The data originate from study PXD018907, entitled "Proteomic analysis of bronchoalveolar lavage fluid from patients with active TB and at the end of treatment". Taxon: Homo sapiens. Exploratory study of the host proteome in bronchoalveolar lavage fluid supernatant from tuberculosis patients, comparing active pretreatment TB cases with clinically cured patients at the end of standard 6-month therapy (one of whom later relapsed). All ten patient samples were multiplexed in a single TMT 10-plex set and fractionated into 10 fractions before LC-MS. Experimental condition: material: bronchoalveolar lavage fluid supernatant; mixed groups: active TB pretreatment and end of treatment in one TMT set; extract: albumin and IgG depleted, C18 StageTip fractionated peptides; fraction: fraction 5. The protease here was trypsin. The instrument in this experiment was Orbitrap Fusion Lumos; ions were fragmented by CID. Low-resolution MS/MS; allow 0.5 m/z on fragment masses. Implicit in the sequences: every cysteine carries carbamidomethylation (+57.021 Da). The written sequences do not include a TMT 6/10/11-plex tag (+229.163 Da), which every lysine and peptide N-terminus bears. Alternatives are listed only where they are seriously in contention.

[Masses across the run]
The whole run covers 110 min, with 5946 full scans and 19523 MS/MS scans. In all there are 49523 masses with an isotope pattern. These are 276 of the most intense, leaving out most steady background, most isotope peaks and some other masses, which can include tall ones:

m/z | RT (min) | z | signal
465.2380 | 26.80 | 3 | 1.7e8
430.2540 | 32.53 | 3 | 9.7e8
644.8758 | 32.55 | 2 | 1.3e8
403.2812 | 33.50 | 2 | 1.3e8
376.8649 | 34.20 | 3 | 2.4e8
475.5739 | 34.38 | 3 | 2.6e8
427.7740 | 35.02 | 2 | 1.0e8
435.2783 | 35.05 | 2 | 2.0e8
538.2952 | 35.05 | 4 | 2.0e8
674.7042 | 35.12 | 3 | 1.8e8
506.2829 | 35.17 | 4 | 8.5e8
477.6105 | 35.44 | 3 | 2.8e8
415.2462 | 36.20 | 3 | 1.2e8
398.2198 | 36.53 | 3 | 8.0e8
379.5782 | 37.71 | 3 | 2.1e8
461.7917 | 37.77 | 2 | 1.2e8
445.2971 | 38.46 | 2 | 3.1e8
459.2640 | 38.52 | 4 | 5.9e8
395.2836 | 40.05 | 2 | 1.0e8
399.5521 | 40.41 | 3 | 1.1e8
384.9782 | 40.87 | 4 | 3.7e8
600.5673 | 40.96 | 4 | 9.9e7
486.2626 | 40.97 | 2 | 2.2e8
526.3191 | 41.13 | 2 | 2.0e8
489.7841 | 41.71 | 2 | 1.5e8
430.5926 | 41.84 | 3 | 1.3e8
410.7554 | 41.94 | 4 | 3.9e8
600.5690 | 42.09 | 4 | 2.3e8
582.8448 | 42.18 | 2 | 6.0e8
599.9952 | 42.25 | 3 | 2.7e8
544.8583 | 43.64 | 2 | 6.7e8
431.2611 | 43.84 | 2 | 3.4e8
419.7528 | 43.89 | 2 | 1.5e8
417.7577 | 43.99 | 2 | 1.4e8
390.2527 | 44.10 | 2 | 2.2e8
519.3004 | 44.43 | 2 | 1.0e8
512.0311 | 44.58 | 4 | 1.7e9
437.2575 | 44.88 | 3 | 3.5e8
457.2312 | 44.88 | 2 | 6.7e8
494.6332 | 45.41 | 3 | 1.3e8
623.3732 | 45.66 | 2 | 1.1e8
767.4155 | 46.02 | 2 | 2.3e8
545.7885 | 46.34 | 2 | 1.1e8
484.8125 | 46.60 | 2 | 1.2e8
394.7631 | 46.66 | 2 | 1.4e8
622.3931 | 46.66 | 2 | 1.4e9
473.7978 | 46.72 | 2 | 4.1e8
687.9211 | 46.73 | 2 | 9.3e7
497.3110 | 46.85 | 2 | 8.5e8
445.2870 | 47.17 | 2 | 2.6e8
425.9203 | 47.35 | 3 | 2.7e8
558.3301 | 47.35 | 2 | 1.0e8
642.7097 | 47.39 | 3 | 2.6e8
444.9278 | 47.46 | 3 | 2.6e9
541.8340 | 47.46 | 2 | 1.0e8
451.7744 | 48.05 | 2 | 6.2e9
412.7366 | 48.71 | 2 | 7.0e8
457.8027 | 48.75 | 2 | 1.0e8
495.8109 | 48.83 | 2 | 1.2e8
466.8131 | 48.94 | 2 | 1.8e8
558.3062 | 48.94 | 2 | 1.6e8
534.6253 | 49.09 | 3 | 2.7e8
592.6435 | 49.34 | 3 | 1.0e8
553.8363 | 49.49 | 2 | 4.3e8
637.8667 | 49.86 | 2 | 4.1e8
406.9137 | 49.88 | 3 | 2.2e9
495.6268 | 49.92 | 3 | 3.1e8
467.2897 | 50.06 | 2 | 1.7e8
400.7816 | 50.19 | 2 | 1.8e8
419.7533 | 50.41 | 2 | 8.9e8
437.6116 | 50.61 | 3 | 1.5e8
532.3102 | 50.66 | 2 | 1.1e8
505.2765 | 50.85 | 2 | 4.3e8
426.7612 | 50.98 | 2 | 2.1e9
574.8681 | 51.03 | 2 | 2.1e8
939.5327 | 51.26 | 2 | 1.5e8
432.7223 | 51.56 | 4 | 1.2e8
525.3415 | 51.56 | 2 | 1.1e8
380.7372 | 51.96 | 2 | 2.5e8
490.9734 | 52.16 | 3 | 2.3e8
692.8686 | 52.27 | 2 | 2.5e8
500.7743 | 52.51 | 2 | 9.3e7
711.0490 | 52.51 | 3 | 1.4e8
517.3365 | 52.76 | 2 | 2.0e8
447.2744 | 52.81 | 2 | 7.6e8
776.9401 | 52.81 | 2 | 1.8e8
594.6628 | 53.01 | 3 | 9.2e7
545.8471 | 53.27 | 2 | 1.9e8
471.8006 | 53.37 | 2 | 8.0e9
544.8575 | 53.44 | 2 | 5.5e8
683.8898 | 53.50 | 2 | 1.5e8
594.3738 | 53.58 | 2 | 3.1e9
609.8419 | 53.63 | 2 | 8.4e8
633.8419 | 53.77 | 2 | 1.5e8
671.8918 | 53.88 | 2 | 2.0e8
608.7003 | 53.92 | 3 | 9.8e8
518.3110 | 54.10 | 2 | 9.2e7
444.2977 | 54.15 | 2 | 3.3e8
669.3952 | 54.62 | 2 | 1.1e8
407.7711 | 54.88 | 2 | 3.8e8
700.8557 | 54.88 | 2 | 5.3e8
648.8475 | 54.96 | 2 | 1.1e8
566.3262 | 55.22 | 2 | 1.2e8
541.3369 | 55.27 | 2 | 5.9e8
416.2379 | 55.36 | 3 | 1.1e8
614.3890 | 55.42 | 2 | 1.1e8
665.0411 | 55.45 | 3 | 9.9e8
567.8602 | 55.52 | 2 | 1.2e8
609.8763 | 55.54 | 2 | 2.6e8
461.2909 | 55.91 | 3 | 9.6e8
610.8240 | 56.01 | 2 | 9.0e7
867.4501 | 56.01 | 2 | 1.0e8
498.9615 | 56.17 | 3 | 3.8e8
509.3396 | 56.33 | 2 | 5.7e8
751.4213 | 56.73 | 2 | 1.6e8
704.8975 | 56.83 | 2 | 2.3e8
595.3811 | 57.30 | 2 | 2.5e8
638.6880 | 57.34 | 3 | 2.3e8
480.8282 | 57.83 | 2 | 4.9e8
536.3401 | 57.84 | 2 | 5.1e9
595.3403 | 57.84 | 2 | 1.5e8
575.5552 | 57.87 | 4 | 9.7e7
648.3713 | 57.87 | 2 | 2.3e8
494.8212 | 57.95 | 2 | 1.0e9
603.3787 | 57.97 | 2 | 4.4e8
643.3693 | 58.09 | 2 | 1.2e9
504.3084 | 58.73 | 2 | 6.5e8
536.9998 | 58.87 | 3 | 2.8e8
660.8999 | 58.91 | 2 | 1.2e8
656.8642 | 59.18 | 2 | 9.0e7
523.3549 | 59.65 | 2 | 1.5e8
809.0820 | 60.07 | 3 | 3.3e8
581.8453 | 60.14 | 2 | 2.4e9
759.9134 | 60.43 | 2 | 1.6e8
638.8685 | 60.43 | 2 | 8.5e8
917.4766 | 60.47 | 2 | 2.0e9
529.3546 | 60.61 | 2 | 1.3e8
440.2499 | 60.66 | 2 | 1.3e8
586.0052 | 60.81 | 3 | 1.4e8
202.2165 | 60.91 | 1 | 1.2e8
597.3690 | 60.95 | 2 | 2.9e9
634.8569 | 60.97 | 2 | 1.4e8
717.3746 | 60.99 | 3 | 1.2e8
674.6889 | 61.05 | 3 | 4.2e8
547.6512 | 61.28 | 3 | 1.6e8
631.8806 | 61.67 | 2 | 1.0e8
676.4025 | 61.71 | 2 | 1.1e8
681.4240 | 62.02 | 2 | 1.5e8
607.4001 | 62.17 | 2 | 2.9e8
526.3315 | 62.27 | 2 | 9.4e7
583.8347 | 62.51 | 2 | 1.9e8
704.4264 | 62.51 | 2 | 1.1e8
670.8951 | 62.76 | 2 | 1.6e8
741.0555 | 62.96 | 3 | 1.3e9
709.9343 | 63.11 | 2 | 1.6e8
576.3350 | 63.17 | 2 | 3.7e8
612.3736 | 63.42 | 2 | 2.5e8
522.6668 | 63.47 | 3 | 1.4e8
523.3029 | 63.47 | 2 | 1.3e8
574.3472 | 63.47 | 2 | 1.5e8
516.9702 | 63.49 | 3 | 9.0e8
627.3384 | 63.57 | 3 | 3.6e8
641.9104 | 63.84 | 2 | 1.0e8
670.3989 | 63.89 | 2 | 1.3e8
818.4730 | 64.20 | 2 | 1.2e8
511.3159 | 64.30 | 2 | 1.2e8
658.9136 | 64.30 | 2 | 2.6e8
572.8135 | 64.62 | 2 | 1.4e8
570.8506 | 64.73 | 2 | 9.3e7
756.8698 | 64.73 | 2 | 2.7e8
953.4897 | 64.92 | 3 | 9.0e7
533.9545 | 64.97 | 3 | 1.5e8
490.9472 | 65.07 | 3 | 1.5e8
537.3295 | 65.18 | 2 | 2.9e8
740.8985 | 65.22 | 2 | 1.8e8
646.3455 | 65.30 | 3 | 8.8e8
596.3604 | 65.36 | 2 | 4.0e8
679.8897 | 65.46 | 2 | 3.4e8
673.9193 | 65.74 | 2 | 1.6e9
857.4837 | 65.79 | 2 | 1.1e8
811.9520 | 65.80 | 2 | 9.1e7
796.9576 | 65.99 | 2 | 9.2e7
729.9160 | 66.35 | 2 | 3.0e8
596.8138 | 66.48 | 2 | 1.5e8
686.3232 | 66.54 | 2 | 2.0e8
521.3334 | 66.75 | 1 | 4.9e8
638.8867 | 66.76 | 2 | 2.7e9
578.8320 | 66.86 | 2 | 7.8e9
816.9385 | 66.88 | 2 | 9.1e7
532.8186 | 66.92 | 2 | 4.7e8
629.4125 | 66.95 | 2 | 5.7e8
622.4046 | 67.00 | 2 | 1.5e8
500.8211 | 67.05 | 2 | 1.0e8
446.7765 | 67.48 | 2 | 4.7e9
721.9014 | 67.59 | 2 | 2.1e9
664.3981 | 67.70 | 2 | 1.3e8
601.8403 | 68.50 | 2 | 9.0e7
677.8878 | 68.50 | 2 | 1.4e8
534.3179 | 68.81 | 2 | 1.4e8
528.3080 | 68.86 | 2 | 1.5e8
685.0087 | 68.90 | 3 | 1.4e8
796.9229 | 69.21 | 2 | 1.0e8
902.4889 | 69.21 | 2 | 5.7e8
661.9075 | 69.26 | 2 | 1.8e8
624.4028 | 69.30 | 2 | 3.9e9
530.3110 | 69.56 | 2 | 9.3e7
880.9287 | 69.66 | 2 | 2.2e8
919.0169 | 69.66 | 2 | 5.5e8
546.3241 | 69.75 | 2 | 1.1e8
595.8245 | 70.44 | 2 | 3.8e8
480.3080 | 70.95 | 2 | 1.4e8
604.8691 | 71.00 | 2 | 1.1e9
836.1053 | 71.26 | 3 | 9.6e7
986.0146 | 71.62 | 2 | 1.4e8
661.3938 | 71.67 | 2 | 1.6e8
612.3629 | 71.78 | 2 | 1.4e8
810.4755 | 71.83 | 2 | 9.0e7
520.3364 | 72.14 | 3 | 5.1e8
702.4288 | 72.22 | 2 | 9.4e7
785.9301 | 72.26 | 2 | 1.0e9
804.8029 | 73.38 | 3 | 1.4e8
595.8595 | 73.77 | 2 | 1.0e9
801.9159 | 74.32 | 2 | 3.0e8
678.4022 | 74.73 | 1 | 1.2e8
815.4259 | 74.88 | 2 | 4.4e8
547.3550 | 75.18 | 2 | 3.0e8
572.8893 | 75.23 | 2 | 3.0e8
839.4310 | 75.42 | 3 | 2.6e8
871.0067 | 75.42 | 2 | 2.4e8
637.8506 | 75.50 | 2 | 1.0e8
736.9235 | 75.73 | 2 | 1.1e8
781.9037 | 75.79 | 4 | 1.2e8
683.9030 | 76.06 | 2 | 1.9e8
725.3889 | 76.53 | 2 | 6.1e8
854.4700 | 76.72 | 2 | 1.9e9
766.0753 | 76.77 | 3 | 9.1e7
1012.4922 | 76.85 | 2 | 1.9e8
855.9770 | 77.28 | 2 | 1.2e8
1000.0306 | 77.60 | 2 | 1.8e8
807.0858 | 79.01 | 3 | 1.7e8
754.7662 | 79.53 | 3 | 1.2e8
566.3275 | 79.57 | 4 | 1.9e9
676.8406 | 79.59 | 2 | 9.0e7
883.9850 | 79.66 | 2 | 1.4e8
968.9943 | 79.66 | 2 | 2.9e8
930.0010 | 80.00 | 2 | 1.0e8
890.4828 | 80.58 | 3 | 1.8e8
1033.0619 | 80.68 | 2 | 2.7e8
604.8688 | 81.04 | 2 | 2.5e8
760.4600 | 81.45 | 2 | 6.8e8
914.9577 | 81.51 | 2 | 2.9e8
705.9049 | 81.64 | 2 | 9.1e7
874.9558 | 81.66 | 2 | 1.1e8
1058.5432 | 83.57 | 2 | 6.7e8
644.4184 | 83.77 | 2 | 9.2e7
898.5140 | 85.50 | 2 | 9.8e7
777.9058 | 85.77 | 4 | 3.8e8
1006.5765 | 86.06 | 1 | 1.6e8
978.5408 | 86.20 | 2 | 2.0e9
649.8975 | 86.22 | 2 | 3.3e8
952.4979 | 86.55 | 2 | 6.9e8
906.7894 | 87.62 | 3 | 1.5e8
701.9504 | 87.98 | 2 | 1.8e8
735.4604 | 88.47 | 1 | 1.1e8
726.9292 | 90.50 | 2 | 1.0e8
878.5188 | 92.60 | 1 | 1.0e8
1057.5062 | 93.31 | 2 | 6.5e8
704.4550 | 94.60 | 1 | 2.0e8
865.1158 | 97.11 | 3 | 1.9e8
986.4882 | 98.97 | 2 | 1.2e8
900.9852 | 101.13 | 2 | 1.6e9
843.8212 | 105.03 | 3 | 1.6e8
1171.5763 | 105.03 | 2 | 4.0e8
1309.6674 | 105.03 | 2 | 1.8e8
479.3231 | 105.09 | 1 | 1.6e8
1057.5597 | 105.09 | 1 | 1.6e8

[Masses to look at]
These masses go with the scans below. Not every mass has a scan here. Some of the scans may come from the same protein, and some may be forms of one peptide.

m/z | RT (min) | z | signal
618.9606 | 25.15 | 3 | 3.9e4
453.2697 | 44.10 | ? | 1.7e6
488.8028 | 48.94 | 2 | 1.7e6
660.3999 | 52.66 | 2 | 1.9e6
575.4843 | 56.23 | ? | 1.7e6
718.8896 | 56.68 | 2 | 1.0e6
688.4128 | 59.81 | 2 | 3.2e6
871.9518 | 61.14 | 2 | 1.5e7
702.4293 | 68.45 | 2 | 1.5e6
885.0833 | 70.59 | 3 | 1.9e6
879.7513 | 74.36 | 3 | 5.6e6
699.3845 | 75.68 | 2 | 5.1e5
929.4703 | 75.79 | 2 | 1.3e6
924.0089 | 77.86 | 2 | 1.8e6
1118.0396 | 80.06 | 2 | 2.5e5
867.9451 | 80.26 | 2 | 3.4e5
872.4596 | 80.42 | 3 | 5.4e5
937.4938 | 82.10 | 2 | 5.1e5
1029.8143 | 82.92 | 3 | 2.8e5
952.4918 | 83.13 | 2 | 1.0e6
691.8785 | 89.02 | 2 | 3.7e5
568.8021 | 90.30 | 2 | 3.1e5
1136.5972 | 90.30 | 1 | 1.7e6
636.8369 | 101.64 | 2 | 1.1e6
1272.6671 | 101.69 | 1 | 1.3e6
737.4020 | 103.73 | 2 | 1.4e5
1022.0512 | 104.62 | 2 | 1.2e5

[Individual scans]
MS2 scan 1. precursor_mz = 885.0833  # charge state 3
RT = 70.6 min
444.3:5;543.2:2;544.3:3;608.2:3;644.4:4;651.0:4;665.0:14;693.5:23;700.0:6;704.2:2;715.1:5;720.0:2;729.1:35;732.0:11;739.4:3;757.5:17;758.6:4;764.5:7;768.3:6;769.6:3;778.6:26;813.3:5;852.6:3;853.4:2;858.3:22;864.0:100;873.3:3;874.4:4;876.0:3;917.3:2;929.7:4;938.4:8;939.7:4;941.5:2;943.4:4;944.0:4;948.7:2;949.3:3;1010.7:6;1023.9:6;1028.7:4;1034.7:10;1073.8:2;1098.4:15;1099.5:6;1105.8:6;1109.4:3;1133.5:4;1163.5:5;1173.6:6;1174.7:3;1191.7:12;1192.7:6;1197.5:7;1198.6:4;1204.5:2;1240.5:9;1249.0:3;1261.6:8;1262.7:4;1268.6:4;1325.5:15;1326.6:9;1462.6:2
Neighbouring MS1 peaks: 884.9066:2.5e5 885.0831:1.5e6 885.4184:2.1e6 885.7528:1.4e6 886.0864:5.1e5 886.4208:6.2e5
Candidate: VDVTLPSSYHGAVCGLCGNM[Oxidation]DR, probability 0.99
From: IgGFc-binding protein (FCGBP, Q9Y6R7)
Peak labels: b2 (444.3), y5 (608.2), b4 (644.4), b10(2+) (665.0), b11(2+) (693.5), b12(2+) (729.1), y13(2+) (732.0), b5 (757.5), b5+i (758.6), y6 (768.3), b13(2+) (778.6), y14(2+) (813.3), b14(2+) (858.3), y8 (938.4), b7 (941.5), b8-H2O (1010.7), b8 (1028.7), y9 (1098.4), y9+i (1099.5), b9 (1191.7), b9+i (1192.7), y10 (1197.5), y10+i (1198.6), b21(2+) (1240.5), y11 (1268.6), y12 (1325.5), y12+i (1326.6), y13 (1462.6)

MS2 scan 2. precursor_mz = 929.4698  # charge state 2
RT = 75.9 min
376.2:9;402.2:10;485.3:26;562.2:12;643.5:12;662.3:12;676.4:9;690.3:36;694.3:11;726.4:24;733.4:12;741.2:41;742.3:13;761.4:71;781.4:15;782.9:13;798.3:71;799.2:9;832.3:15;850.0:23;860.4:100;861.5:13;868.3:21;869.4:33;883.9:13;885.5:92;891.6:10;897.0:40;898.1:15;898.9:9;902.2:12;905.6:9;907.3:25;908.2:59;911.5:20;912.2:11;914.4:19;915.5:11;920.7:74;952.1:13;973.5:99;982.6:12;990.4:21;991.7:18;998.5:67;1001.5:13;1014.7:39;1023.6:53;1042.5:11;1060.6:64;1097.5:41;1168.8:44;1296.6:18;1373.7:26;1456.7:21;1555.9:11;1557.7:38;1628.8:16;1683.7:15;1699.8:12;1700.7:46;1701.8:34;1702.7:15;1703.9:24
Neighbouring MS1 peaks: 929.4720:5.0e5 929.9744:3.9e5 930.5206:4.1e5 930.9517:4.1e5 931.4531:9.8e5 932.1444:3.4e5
Candidate: ATCQAVLSPSEYFR, probability 0.99
From: IgGFc-binding protein (FCGBP, Q9Y6R7)
Peak labels: b2 (402.2), y3 (485.3), b3 (562.2), a4 (662.3), b4 (690.3), a5 (733.4), b5 (761.4), y6-NH3 (781.4), y6 (798.3), y6+i (799.2), b6 (860.4), b6+i (861.5), y7 (885.5), parent-H2O(2+) (920.7), b7 (973.5), y8 (998.5), b8-H2O (1042.5), b8 (1060.6), y9 (1097.5), y11 (1296.6), b11 (1373.7), y12 (1456.7), y13 (1557.7), b13 (1683.7)

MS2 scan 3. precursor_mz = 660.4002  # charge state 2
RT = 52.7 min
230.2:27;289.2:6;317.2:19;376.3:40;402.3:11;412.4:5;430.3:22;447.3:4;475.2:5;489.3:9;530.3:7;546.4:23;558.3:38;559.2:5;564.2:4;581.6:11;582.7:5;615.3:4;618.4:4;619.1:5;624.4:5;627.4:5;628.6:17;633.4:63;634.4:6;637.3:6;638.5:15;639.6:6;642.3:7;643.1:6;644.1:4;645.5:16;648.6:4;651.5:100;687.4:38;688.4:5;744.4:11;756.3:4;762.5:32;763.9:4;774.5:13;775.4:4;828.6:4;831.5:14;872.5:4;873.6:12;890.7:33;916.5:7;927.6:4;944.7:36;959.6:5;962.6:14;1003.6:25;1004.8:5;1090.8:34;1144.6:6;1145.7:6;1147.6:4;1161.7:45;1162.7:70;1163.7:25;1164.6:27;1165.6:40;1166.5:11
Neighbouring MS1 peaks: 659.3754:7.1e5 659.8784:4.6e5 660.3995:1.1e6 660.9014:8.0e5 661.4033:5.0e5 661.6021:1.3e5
Candidate: SLQESGLK, probability 0.99
From: Filamin-A (FLNA, P21333) (or a close relative)
Peak labels: a1 (289.2), b1 (317.2), y1 (376.3), a2 (402.3), b2-H2O (412.4), b2 (430.3), y2 (489.3), a3 (530.3), y3 (546.4), b3 (558.3), b3+i (559.2), y4-H2O (615.3), y4 (633.4), y4+i (634.4), parent-H2O(2+) (651.5), b4 (687.4), b4+i (688.4), y5-H2O (744.4), y5 (762.5), b5 (774.5), b5+i (775.4), b6 (831.5), y6-H2O (872.5), y6 (890.7), a7 (916.5), b7-NH3 (927.6), y7 (1003.6), y7+i (1004.8)

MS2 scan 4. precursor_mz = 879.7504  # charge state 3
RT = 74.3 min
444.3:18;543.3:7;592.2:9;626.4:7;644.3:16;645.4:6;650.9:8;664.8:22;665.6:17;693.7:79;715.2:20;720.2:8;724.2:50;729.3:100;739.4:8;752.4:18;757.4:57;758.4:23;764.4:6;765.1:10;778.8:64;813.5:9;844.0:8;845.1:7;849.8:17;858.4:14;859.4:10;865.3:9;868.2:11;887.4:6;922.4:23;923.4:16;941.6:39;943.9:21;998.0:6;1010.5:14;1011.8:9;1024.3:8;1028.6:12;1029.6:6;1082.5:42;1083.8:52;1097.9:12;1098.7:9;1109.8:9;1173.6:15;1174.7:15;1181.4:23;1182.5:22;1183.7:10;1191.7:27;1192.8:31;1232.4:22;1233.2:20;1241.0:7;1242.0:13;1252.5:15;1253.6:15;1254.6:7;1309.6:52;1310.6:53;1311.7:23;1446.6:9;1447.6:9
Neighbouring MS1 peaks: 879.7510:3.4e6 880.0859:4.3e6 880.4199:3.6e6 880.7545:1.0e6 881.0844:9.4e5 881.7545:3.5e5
Relative to scan 1, this peptide measures about 16.00 Da lighter. Recurring here: that scan's b7, b8, b9, b10(2+), b11(2+), b12(2+), b13(2+) and b14(2+). Shifted by that mass, divided by the ion's charge: scan 1's b21(2+) to 1232.4, y5 to 592.2, y6 to 752.4, y8 to 922.4, y9 to 1082.5.
Candidate: VDVTLPSSYHGAVCGLCGNMDR, probability 0.99
From: IgGFc-binding protein (FCGBP, Q9Y6R7)
Peak labels: b2 (444.3), b3 (543.3), y5 (592.2), b4-H2O (626.4), b4 (644.3), b4+i (645.4), b10(2+) (664.8), b11(2+) (693.7), b12-H2O(2+) (720.2), y13(2+) (724.2), b12(2+) (729.3), b5-H2O (739.4), y6 (752.4), b5 (757.4), b5+i (758.4), b13(2+) (778.8), b14(2+) (858.4), y7 (865.3), b15(2+) (887.4), y8 (922.4), y8+i (923.4), b7 (941.6), b16(2+) (943.9), b8-H2O (1010.5), b8 (1028.6), b8+i (1029.6), y9 (1082.5), y20(2+) (1097.9), b9-H2O (1173.6), b20(2+) (1174.7), y10 (1181.4), y10+i (1182.5), b9 (1191.7), b21(2+) (1232.4), y11 (1252.5), y12 (1309.6), y12+i (1310.6), y13 (1446.6), y13+i (1447.6)

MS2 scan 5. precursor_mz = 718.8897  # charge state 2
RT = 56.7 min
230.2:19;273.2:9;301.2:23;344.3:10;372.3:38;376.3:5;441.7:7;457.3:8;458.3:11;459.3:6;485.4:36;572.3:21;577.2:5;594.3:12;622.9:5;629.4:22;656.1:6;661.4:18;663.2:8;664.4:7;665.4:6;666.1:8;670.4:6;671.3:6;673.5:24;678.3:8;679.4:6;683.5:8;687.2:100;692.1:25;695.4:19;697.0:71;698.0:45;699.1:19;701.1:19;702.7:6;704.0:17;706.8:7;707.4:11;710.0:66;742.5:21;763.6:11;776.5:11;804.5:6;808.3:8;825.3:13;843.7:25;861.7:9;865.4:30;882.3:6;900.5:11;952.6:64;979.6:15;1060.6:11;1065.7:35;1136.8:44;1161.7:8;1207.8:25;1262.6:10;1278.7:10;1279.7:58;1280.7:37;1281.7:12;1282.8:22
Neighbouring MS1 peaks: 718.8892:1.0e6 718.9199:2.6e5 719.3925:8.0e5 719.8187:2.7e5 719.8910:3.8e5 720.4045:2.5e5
Candidate: AALSGLTGCTTR, probability 0.99
From: IgGFc-binding protein (FCGBP, Q9Y6R7)
Peak labels: a1 (273.2), b1 (301.2), a2 (344.3), b2 (372.3), a3 (457.3), b3 (485.4), b4 (572.3), y5-NH3 (577.2), y5 (594.3), b5 (629.4), y6-NH3 (678.3), y6 (695.4), parent-H2O(2+) (710.0), b6 (742.5), y7 (808.3), y8 (865.4), b8 (900.5), y9 (952.6), b9 (1060.6), y10 (1065.7), y11 (1136.8), b10 (1161.7), b11 (1262.6)

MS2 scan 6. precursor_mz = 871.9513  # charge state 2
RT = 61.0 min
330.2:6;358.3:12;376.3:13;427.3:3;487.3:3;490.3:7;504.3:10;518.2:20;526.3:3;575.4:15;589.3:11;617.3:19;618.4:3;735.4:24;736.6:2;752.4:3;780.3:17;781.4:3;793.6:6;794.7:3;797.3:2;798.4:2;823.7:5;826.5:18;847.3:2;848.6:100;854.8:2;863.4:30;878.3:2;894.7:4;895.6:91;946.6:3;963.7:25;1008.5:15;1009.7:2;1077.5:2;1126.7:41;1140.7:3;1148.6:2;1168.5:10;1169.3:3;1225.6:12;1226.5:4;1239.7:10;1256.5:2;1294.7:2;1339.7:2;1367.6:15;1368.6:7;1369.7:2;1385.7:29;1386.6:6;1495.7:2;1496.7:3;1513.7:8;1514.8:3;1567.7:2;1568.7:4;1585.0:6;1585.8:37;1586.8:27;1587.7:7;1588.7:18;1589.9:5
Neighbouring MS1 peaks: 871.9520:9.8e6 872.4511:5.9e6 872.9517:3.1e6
Candidate: QCVYDLCAQK, probability 0.99
From: IgGFc-binding protein (FCGBP, Q9Y6R7)
Peak labels: a1 (330.2), b1 (358.3), y1 (376.3), y2-NH3 (487.3), a2 (490.3), y2 (504.3), b2 (518.2), y3 (575.4), a3 (589.3), b3 (617.3), b3+i (618.4), y4 (735.4), y4+i (736.6), a4 (752.4), b4 (780.3), b4+i (781.4), y5 (848.6), b5-NH3 (878.3), b5 (895.6), y6-NH3 (946.6), b6 (1008.5), b6+i (1009.7), y7 (1126.7), b7 (1168.5), b7+i (1169.3), y8 (1225.6), y8+i (1226.5), b8 (1239.7), b9 (1367.6), y9 (1385.7), y9+i (1386.6)

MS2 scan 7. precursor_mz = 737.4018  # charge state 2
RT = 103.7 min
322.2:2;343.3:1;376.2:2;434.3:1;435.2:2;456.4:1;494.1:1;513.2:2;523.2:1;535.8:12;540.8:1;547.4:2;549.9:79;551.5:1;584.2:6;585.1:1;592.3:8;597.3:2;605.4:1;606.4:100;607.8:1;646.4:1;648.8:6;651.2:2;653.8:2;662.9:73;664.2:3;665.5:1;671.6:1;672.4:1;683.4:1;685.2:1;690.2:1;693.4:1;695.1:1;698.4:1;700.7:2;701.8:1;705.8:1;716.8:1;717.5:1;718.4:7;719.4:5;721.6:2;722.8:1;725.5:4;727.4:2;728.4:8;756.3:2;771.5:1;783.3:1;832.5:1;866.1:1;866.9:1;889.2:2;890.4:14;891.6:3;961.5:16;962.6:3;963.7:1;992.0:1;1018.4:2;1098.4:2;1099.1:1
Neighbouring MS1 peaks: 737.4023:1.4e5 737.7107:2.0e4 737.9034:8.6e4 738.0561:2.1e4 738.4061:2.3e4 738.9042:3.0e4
Candidate: LLFDGDAHLLM, probability 0.99
From: IgGFc-binding protein (FCGBP, Q9Y6R7)
Peak labels: y4 (513.2), b8(2+) (549.9), y5 (584.2), y5+i (585.1), b9(2+) (606.4), b10(2+) (662.9), b4 (718.4), b4+i (719.4), parent-H2O(2+) (728.4), y7 (756.3), b6 (890.4), b6+i (891.6), b7 (961.5), b7+i (962.6), b8 (1098.4)

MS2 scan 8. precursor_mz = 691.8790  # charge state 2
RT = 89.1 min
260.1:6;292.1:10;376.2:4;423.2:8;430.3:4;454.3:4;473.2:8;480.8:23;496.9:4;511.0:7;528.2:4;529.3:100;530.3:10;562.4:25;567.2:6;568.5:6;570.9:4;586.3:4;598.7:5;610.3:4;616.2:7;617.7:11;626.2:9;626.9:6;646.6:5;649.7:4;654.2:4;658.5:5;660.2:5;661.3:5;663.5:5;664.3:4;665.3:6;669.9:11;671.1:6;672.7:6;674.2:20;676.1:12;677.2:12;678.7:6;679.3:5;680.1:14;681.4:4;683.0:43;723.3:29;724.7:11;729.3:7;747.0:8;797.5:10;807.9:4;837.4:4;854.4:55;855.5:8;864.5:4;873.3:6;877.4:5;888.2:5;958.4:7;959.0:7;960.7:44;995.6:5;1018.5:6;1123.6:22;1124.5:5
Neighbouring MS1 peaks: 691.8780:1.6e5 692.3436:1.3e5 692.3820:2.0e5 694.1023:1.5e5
Candidate: VTVPGNYYQL, probability 0.99
From: IgGFc-binding protein (FCGBP, Q9Y6R7)
Peak labels: y2 (260.1), y3 (423.2), b2 (430.3), b3 (529.3), b3+i (530.3), y4 (586.3), b4 (626.2), b5-H2O (665.3), parent-H2O(2+) (683.0), b6 (797.5), y7-NH3 (837.4), y7 (854.4), y7+i (855.5), b7 (960.7), b8 (1123.6), b8+i (1124.5)

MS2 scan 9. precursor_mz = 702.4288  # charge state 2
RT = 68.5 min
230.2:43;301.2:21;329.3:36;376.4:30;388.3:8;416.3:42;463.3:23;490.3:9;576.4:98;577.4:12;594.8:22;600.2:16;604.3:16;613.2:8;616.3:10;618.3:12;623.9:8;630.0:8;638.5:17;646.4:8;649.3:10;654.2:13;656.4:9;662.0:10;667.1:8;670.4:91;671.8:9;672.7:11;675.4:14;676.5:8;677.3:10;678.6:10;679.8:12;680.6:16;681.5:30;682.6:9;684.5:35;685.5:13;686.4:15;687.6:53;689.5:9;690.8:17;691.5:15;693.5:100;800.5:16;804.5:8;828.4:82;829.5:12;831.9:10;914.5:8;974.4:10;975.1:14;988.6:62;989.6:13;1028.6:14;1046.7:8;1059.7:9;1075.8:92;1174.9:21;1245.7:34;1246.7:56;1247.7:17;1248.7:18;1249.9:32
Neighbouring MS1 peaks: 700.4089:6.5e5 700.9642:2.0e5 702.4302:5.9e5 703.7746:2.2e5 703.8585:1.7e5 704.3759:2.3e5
Candidate: VSPSLDLSK, probability 0.99
From: Filamin-A (FLNA, P21333)
Peak labels: a1 (301.2), b1 (329.3), y1 (376.4), a2 (388.3), b2 (416.3), y2 (463.3), y3 (576.4), y3+i (577.4), y4 (691.5), parent-H2O(2+) (693.5), y5 (804.5), b6 (828.4), b6+i (829.5), y7 (988.6), y7+i (989.6), b8 (1028.6)

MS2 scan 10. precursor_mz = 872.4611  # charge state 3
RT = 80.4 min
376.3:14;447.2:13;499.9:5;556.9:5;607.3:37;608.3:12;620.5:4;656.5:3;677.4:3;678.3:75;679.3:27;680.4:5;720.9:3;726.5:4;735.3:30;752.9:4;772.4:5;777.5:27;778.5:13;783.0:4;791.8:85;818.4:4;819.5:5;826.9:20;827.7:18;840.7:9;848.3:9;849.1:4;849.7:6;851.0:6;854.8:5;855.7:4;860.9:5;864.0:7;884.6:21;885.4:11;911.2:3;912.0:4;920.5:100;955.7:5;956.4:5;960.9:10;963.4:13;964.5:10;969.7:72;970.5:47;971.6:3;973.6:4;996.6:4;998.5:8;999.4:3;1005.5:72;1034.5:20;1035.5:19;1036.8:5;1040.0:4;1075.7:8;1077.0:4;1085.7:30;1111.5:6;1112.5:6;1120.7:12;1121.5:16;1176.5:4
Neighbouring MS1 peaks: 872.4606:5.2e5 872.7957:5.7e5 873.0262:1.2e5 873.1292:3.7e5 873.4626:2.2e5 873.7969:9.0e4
Candidate: HLSCSALLQDNIADAVACAK, probability 0.99
From: Lysozyme C (LYZ, P61626)
Peak labels: y1 (376.3), y2 (447.2), y3 (607.3), y3+i (608.3), y4 (678.3), y4+i (679.3), b11(2+) (735.3), y12(2+) (752.9), y5 (777.5), y5+i (778.5), b12(2+) (791.8), b13(2+) (826.9), y6 (848.3), b14(2+) (884.6), b16-NH3(2+) or b16-H2O(2+) (960.9), y7 (963.4), b16(2+) (969.7), b7 (998.5), b7+i (999.4), y8 (1034.5), b19(2+) (1120.7)

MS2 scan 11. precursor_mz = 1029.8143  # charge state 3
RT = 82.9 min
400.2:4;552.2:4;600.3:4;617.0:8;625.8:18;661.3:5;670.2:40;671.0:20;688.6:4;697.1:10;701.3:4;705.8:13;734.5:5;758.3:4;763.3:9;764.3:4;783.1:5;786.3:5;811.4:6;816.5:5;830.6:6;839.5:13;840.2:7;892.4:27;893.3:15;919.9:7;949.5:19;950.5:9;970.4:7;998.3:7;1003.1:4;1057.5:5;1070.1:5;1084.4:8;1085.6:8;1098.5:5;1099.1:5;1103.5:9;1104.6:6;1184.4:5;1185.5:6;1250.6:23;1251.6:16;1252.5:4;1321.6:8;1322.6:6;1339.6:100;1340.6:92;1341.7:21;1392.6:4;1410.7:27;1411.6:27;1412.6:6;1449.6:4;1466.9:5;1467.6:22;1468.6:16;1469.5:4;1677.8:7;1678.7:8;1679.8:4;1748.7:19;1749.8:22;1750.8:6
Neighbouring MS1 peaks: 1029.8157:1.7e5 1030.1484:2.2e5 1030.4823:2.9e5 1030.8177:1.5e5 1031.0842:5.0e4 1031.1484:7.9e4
Candidate: LEQYEGPGFCGPLAPGTGGPFTTCHAH, probability 0.99
From: IgGFc-binding protein (FCGBP, Q9Y6R7)
Peak labels: b3 (600.3), b9(2+) (625.8), y13-H2O(2+) (661.3), y13(2+) (670.2), y14(2+) (705.8), b4 (763.3), b4+i (764.3), y17(2+) or b13(2+) (839.5), b5 (892.4), b5+i (893.3), y18(2+) (919.9), b6 (949.5), b6+i (950.5), y8 (970.4), y21(2+) (1070.1), y10 (1084.4), b8-H2O (1085.6), y22(2+) (1098.5), b8 (1103.5), b8+i (1104.6), y11 (1185.5), b9 (1250.6), b9+i (1251.6), y13-H2O (1321.6), y13-H2O+i (1322.6), y13 (1339.6), y13+i (1340.6), b10 or y14 (1410.7), b11-H2O (1449.6), b26(2+) (1466.9), b11 (1467.6), b11+i (1468.6), b14 (1748.7), b14+i (1749.8)

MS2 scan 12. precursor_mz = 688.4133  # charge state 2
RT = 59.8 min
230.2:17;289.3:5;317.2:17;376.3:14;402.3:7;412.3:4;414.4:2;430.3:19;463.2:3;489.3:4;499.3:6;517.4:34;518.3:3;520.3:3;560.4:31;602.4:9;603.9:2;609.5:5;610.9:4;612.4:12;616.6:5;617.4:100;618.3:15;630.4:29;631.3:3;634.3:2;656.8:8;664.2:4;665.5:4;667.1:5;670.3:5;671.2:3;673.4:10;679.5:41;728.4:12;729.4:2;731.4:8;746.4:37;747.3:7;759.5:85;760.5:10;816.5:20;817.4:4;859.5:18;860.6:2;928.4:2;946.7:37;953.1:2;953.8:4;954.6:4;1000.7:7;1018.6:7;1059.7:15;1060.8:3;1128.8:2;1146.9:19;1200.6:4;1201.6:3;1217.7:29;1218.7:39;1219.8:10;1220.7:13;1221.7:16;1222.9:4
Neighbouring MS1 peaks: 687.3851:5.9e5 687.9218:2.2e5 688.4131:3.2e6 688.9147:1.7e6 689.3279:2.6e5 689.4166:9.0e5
Candidate: SLSIEGPSK, probability 0.99
From: Filamin-A (FLNA, P21333)
Peak labels: a1 (289.3), b1 (317.2), y1 (376.3), a2 (402.3), b2-H2O (412.3), b2 (430.3), y2 (463.2), a3 (489.3), b3-H2O (499.3), b3 (517.4), b3+i (518.3), y3 (560.4), a4 (602.4), b4-H2O (612.4), y4 (617.4), y4+i (618.3), b4 (630.4), b4+i (631.3), parent-H2O(2+) (679.5), y5-H2O (728.4), y5 (746.4), y5+i (747.3), b5 (759.5), b5+i (760.5), b6 (816.5), b6+i (817.4), y6 (859.5), y6+i (860.6), y7 (946.7), b8 (1000.7), y8 (1059.7), y8+i (1060.8)

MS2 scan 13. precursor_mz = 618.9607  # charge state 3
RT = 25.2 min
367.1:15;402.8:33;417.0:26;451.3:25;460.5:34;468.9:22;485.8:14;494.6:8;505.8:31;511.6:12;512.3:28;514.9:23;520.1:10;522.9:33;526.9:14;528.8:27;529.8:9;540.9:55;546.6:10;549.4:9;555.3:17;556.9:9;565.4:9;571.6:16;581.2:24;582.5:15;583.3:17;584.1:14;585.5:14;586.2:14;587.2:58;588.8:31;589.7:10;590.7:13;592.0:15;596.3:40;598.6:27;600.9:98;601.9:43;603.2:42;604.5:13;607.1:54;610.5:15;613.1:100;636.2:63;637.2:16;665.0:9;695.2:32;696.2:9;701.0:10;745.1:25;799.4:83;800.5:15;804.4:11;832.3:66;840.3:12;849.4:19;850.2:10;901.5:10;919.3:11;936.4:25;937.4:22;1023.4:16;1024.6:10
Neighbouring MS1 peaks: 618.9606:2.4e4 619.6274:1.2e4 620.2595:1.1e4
Candidate: HCPAHSHYSICTR, probability 0.99
From: IgGFc-binding protein (FCGBP, Q9Y6R7)
Peak labels: b1 (367.1), b6-H2O(2+) (451.3), b6(2+) (460.5), y7(2+) (468.9), y8(2+) (512.3), b7(2+) (528.8), y9(2+) (581.2), a3 (596.3), parent-H2O(3+) (613.1), y5 (636.2), y5+i (637.2), b4 (695.2), b4+i (696.2), y6 (799.4), y6+i (800.5), b5 (832.3), b6 (919.3), y7 (936.4), y8 (1023.4)

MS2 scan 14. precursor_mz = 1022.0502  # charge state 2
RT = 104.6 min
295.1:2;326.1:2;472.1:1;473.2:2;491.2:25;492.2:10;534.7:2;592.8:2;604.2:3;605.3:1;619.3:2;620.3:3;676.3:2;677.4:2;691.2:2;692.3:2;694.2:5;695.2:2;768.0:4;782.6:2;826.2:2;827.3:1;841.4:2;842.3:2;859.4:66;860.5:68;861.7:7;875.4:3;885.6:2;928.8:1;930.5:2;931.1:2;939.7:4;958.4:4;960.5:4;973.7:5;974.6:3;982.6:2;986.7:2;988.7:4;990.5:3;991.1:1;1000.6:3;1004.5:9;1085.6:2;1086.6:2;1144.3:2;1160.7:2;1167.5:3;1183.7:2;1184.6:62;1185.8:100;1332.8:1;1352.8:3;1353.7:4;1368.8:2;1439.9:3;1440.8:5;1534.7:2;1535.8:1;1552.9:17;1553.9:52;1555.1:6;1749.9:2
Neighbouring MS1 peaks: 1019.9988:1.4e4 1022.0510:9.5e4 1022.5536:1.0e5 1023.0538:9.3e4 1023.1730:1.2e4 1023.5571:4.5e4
Candidate: ASGPGLNTTGVPASLPVEF, probability 0.90
From: Filamin-A (FLNA, P21333)
Peak labels: y4 (491.2), y4+i (492.2), y5 (604.2), y5+i (605.3), b6-H2O (694.2), b6-H2O+i (695.2), y8-NH3 (842.3), y8 (859.4), y9 (958.4), b11-NH3 (1167.5), b11 (1184.6), b13 (1352.8), b14 (1439.9), b15 (1552.9)

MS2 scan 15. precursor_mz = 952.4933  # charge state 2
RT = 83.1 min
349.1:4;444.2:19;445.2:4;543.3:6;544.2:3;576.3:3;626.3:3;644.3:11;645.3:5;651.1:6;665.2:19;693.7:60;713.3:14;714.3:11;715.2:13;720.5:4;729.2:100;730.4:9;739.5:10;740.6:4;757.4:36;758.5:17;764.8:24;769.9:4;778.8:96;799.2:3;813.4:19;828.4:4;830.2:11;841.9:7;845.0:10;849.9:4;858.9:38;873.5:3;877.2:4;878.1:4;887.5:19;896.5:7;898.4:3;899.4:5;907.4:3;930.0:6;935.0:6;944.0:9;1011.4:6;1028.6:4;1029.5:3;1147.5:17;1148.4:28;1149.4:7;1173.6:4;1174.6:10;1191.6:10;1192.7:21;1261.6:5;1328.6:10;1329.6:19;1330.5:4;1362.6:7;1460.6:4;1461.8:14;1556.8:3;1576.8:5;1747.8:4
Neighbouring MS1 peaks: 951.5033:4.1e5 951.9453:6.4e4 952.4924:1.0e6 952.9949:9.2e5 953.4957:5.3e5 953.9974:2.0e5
Relative to scan 4, the neutral mass is about 733.26 Da lighter. Recurring here: scan 4's b3, b4, b5, b8, b9, b11(2+), b12(2+) and b13(2+). Shifted by that mass: scan 4's y9 to 349.1 (y3 here), y12 to 576.3 (y6 here), y13 to 713.3 (y7 here).
Candidate: VDVTLPSSYHGAVCGL, probability 0.99
From: IgGFc-binding protein (FCGBP, Q9Y6R7)
Peak labels: y3 (349.1), b2 (444.2), b2+i (445.2), b3 (543.3), y6 (576.3), b4-H2O (626.3), b4 (644.3), b4+i (645.3), b11(2+) (693.7), y7 (713.3), b12(2+) (729.2), b5-H2O (739.5), b5-H2O+i (740.6), b5 (757.4), b5+i (758.5), b13(2+) (778.8), b14(2+) (858.9), b8 (1028.6), b8+i (1029.5), y11 (1147.5), b9-H2O (1173.6), b9-NH3 (1174.6), b9 (1191.6), b10 (1328.6), y14 (1460.6)

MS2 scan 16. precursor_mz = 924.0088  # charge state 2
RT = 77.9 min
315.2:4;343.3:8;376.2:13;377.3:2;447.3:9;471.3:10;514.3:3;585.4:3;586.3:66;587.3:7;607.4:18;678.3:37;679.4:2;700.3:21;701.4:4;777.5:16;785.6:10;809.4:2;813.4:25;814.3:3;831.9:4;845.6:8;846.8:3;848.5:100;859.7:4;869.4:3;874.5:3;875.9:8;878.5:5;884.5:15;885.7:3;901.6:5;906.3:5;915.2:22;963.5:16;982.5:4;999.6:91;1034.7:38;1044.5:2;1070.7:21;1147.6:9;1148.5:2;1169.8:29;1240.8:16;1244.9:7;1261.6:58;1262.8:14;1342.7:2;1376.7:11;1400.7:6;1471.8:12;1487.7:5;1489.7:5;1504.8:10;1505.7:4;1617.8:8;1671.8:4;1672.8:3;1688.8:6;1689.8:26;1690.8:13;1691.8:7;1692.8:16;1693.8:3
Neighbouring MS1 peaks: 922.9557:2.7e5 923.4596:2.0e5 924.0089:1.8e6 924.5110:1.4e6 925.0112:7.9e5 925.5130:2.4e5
Relative to scan 10, the neutral mass is about 768.36 Da lighter. Recurring here: that scan's y1, y2, y3, y4, y5, y6, y7 and y8.
Candidate: LQDNIADAVACAK, probability 0.99
From: Lysozyme C (LYZ, P61626)
Peak labels: a1 (315.2), b1 (343.3), y1 (376.2), y1+i (377.3), y2 (447.3), b2 (471.3), b3 (586.3), b3+i (587.3), y3 (607.4), y4 (678.3), y4+i (679.4), b4 (700.3), b4+i (701.4), y5 (777.5), a5 (785.6), b5 (813.4), b5+i (814.3), y6 (848.5), b6 (884.5), parent-H2O(2+) (915.2), y7 (963.5), b7-NH3 (982.5), b7 (999.6), y8 (1034.7), b8 (1070.7), y9 (1147.6), y9+i (1148.5), b9 (1169.8), b10 (1240.8), y10 (1261.6), y10+i (1262.8), y11 (1376.7), b11 (1400.7), b12 (1471.8), y12-NH3 (1487.7), y12 (1504.8), y12+i (1505.7)

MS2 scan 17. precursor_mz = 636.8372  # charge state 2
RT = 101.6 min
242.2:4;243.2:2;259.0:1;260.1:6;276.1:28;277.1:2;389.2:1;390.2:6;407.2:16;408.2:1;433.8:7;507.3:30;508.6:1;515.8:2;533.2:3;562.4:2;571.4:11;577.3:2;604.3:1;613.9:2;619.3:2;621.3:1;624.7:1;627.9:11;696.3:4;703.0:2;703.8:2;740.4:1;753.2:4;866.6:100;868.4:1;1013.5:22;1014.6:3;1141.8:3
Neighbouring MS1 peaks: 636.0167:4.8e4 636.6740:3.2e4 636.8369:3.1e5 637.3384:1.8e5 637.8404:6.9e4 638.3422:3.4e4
Candidate: STDYGIFQI, probability 0.99
From: Lysozyme C (LYZ, P61626)
Peak labels: y2-H2O (242.2), y2 (260.1), y3-H2O (389.2), y3 (407.2), y3+i (408.2), b3 (533.2), y5 (577.3), parent-H2O(2+) (627.9), b4 (696.3), b5 (753.2), b6 (866.6), b7 (1013.5), b7+i (1014.6)

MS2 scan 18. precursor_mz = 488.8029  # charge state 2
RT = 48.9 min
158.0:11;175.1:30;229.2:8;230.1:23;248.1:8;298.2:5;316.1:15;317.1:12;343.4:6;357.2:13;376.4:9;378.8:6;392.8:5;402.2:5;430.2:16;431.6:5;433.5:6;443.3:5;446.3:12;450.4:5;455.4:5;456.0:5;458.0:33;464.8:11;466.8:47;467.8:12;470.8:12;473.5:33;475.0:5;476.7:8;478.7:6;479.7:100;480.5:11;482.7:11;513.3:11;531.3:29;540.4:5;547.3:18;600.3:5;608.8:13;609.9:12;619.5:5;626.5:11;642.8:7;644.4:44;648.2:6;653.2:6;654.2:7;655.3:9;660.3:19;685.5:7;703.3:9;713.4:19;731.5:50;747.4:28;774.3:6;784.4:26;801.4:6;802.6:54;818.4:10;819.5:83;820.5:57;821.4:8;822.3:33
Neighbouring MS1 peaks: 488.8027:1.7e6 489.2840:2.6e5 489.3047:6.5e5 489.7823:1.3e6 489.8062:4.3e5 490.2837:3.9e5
Candidate: SLTLSAR, probability 0.99
From: IgGFc-binding protein (FCGBP, Q9Y6R7)
Peak labels: y1-NH3 (158.0), y1 (175.1), y3-NH3 (316.1), a2 (402.2), b2 (430.2), y4 (446.3), parent-H2O(2+) (479.7), b3-H2O (513.3), b3 (531.3), y5 (547.3), b4 (644.4), y6 (660.3), b5-H2O (713.4), b5 (731.5), b6-H2O (784.4), b6 (802.6)

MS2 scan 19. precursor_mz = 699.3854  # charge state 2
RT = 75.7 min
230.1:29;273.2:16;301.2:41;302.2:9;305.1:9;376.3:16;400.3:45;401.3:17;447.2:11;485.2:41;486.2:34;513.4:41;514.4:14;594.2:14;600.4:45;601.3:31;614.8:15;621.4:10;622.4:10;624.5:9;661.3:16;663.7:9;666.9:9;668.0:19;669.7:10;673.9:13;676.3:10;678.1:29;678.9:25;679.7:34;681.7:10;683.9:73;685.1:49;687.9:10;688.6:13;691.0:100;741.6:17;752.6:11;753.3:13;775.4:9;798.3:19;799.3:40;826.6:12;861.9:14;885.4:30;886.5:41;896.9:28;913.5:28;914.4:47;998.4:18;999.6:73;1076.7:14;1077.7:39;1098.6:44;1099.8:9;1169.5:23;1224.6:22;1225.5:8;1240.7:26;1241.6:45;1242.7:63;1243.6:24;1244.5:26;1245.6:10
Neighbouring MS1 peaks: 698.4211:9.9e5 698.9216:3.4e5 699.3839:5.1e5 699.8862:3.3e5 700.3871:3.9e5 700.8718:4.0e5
Compared with scan 2, the neutral mass is about 460.17 Da lighter. Recurring here: scan 2's y3, y6, y7 and y8. Moved by the same mass: that scan's b5 to 301.2 (b1 here), b6 to 400.3 (b2 here), b7 to 513.4 (b3 here), b8 to 600.4 (b4 here), b11 to 913.5 (b7 here).
Candidate: AVLSPSEYFR, probability 0.99
From: IgGFc-binding protein (FCGBP, Q9Y6R7)
Peak labels: a1 (273.2), b1 (301.2), y2-NH3 (305.1), b2 (400.3), b2+i (401.3), y3 (485.2), b3 (513.4), b3+i (514.4), b4 (600.4), y6 (798.3), y7 (885.4), b7 (913.5), y8 (998.4), b8 (1076.7)

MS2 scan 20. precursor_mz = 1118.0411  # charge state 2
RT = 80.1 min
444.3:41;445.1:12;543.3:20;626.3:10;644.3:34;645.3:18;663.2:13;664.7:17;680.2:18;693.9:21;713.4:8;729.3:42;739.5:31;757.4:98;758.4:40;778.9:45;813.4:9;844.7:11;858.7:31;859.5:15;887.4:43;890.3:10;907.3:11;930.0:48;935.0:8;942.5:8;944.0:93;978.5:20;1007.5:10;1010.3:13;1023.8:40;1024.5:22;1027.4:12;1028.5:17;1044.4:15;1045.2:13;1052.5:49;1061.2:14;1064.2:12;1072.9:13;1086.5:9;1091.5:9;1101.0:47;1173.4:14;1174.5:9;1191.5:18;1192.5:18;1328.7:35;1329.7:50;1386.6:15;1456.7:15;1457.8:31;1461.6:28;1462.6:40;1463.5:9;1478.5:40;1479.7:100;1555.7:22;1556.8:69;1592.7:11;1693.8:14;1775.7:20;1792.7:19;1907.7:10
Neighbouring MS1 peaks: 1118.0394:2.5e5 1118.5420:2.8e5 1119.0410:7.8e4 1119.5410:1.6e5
Relative to scan 15, the neutral mass is about 331.10 Da heavier. Shared peaks include that scan's b2, b3, b4, b5, b8, b9 and b10. Moved by the same mass: that scan's y3 to 680.2 (y6 here), y6 to 907.3 (y9 here), y7 to 1044.4 (y10 here), y11 to 1478.5 (y14 here).
Candidate: VDVTLPSSYHGAVCGLCGN, probability 0.99
From: IgGFc-binding protein (FCGBP, Q9Y6R7)
Peak labels: b2 (444.3), b3 (543.3), b4-H2O (626.3), b4 (644.3), b4+i (645.3), y6-NH3 (663.2), b10(2+) (664.7), y6 (680.2), b5-H2O or y14(2+) (739.5), b5 (757.4), b5+i (758.4), b15(2+) or y17-H2O(2+) (887.4), y9-NH3 (890.3), y9 (907.3), y10-NH3 (1027.4), b8 (1028.5), y10 (1044.4), b9 (1191.5), b10 (1328.7), b12 (1456.7), y14-NH3 (1461.6), y14 (1478.5), b13 (1555.7)

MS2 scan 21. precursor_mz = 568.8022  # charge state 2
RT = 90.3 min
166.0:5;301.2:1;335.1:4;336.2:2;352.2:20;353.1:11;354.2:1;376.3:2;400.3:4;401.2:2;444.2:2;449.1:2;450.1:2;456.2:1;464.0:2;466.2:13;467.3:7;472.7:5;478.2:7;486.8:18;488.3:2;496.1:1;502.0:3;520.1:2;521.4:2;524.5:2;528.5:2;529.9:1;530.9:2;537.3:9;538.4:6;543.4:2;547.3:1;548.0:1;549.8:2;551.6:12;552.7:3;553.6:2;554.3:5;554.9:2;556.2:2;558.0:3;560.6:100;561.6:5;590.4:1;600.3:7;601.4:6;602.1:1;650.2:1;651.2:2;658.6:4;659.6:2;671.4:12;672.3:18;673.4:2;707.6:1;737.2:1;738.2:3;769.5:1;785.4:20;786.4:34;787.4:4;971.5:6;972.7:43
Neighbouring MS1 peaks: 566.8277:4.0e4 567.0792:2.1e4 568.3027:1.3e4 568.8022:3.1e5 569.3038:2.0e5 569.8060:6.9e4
Candidate: GISLANWM[Oxidation], probability 0.99
From: Lysozyme C (LYZ, P61626)
Peak labels: y1 (166.0), y2-NH3 (335.1), y2 (352.2), b2 (400.3), y3-NH3 (449.1), y3 (466.2), y4-NH3 (520.1), y4 (537.3), parent-NH3(2+) (560.6), b4 (600.3), b5 (671.4), b6 (785.4), b7 (971.5)

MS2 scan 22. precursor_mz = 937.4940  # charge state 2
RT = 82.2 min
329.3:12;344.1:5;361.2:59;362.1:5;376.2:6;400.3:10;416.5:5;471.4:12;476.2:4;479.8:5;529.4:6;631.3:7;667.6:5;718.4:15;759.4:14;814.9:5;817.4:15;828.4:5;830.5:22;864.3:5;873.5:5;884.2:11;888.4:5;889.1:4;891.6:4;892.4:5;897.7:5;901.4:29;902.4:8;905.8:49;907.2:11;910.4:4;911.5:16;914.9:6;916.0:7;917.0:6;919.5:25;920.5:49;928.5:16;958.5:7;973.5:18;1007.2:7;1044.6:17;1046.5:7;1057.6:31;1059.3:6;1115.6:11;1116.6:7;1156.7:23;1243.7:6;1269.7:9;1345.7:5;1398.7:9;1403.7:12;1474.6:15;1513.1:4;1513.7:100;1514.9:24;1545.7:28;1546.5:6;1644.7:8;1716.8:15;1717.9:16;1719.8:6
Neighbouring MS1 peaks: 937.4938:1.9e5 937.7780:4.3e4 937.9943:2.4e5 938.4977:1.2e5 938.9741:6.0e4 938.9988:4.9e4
Candidate: VAACQAAGVVIEDWR, probability 0.99
From: IgGFc-binding protein (FCGBP, Q9Y6R7)
Peak labels: b1 (329.3), y2-NH3 (344.1), y2 (361.2), y2+i (362.1), b2 (400.3), b3 (471.4), y3 (476.2), b4 (631.3), y5 (718.4), b5 (759.4), y6 (817.4), b6 (830.5), a7 (873.5), b7 (901.4), b7+i (902.4), parent-H2O(2+) (928.5), b8 (958.5), y8 (973.5), y9 (1044.6), b9 (1057.6), y10 (1115.6), y10+i (1116.6), b10 (1156.7), y11 (1243.7), b11 (1269.7), b12 (1398.7), y12 (1403.7), y13 (1474.6), b13 (1513.7), b13+i (1514.9), y14 (1545.7), y14+i (1546.5)

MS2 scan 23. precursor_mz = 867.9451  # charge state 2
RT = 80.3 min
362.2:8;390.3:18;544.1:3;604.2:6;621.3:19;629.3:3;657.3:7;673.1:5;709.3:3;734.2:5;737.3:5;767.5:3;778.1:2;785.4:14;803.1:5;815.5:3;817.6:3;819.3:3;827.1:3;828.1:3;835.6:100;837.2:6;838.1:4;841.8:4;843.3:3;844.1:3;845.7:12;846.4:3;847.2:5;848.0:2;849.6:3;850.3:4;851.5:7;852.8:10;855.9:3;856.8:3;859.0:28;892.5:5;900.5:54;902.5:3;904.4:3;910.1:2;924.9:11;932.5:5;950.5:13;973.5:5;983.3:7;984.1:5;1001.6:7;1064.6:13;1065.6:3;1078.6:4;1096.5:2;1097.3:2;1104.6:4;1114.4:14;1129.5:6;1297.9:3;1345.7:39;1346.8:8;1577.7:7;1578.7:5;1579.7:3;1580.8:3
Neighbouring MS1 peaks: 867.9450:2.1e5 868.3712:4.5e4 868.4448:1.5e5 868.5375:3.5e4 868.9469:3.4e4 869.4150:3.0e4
Candidate: CPGLQN[Deamidated]TIPWYR, probability 0.99
From: IgGFc-binding protein (FCGBP, Q9Y6R7)
Peak labels: a1 (362.2), b1 (390.3), y4 (621.3), a4 (629.3), b4 (657.3), b5-H2O (767.5), b5 (785.4), y6 (835.6), parent-H2O(2+) (859.0), b6 (900.5), y7-H2O (932.5), y7 (950.5), a7 (973.5), b7 (1001.6), y8 (1078.6), b8-H2O (1096.5), b8 (1114.4), y11 (1345.7), y11+i (1346.8)

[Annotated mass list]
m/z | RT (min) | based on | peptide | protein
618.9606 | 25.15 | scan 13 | HCPAHSHYSICTR | FCGBP
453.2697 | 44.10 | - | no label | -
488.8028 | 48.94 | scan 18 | SLTLSAR | FCGBP
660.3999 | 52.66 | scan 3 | SLQESGLK | FLNA (or a close relative)
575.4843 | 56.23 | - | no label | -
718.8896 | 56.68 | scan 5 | AALSGLTGCTTR | FCGBP
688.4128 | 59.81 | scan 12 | SLSIEGPSK | FLNA
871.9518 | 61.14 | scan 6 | QCVYDLCAQK | FCGBP
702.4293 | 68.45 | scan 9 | VSPSLDLSK | FLNA
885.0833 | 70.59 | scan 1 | VDVTLPSSYHGAVCGLCGNM[Oxidation]DR | FCGBP
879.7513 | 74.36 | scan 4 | VDVTLPSSYHGAVCGLCGNMDR | FCGBP
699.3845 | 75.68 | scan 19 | AVLSPSEYFR | FCGBP
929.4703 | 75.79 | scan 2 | ATCQAVLSPSEYFR | FCGBP
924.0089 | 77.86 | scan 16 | LQDNIADAVACAK | LYZ
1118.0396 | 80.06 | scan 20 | VDVTLPSSYHGAVCGLCGN | FCGBP
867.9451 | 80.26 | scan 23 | CPGLQN[Deamidated]TIPWYR | FCGBP
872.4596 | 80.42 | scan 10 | HLSCSALLQDNIADAVACAK | LYZ
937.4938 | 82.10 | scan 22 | VAACQAAGVVIEDWR | FCGBP
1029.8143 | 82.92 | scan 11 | LEQYEGPGFCGPLAPGTGGPFTTCHAH | FCGBP
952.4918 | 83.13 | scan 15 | VDVTLPSSYHGAVCGL | FCGBP
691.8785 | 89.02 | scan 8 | VTVPGNYYQL | FCGBP
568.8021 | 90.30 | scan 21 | GISLANWM[Oxidation] | LYZ
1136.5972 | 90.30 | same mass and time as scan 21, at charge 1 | GISLANWM[Oxidation] | LYZ
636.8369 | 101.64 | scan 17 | STDYGIFQI | LYZ
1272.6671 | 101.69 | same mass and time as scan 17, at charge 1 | STDYGIFQI | LYZ
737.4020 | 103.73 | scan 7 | LLFDGDAHLLM | FCGBP
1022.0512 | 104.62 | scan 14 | ASGPGLNTTGVPASLPVEF | FLNA

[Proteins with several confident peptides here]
- Scans 1, 2, 4, 5, 6, 7, 8, 11, 13, 15, 18, 19, 20, 22 and 23: 14 peptides of IgGFc-binding protein (FCGBP, Q9Y6R7). These scans cover residues 1799-1820, 1869-1895, 1927-1941, 2140-2146, 2577-2586, 4962-4972, 5061-5084, 5120-5132, 5139-5150 and 5265-5276 of its 5405 residues.
- Scans 3, 9, 12 and 14: 4 peptides of Filamin-A (FLNA, P21333). These scans cover residues 965-973, 1550-1568, 2081-2089 and 2339-2346 of its 2647 residues. 1 of the peptides could also come from a close relative.
- Scans 10, 16, 17 and 21: 4 peptides of Lysozyme C (LYZ, P61626). These scans cover residues 40-47, 69-77 and 96-115 of its 148 residues.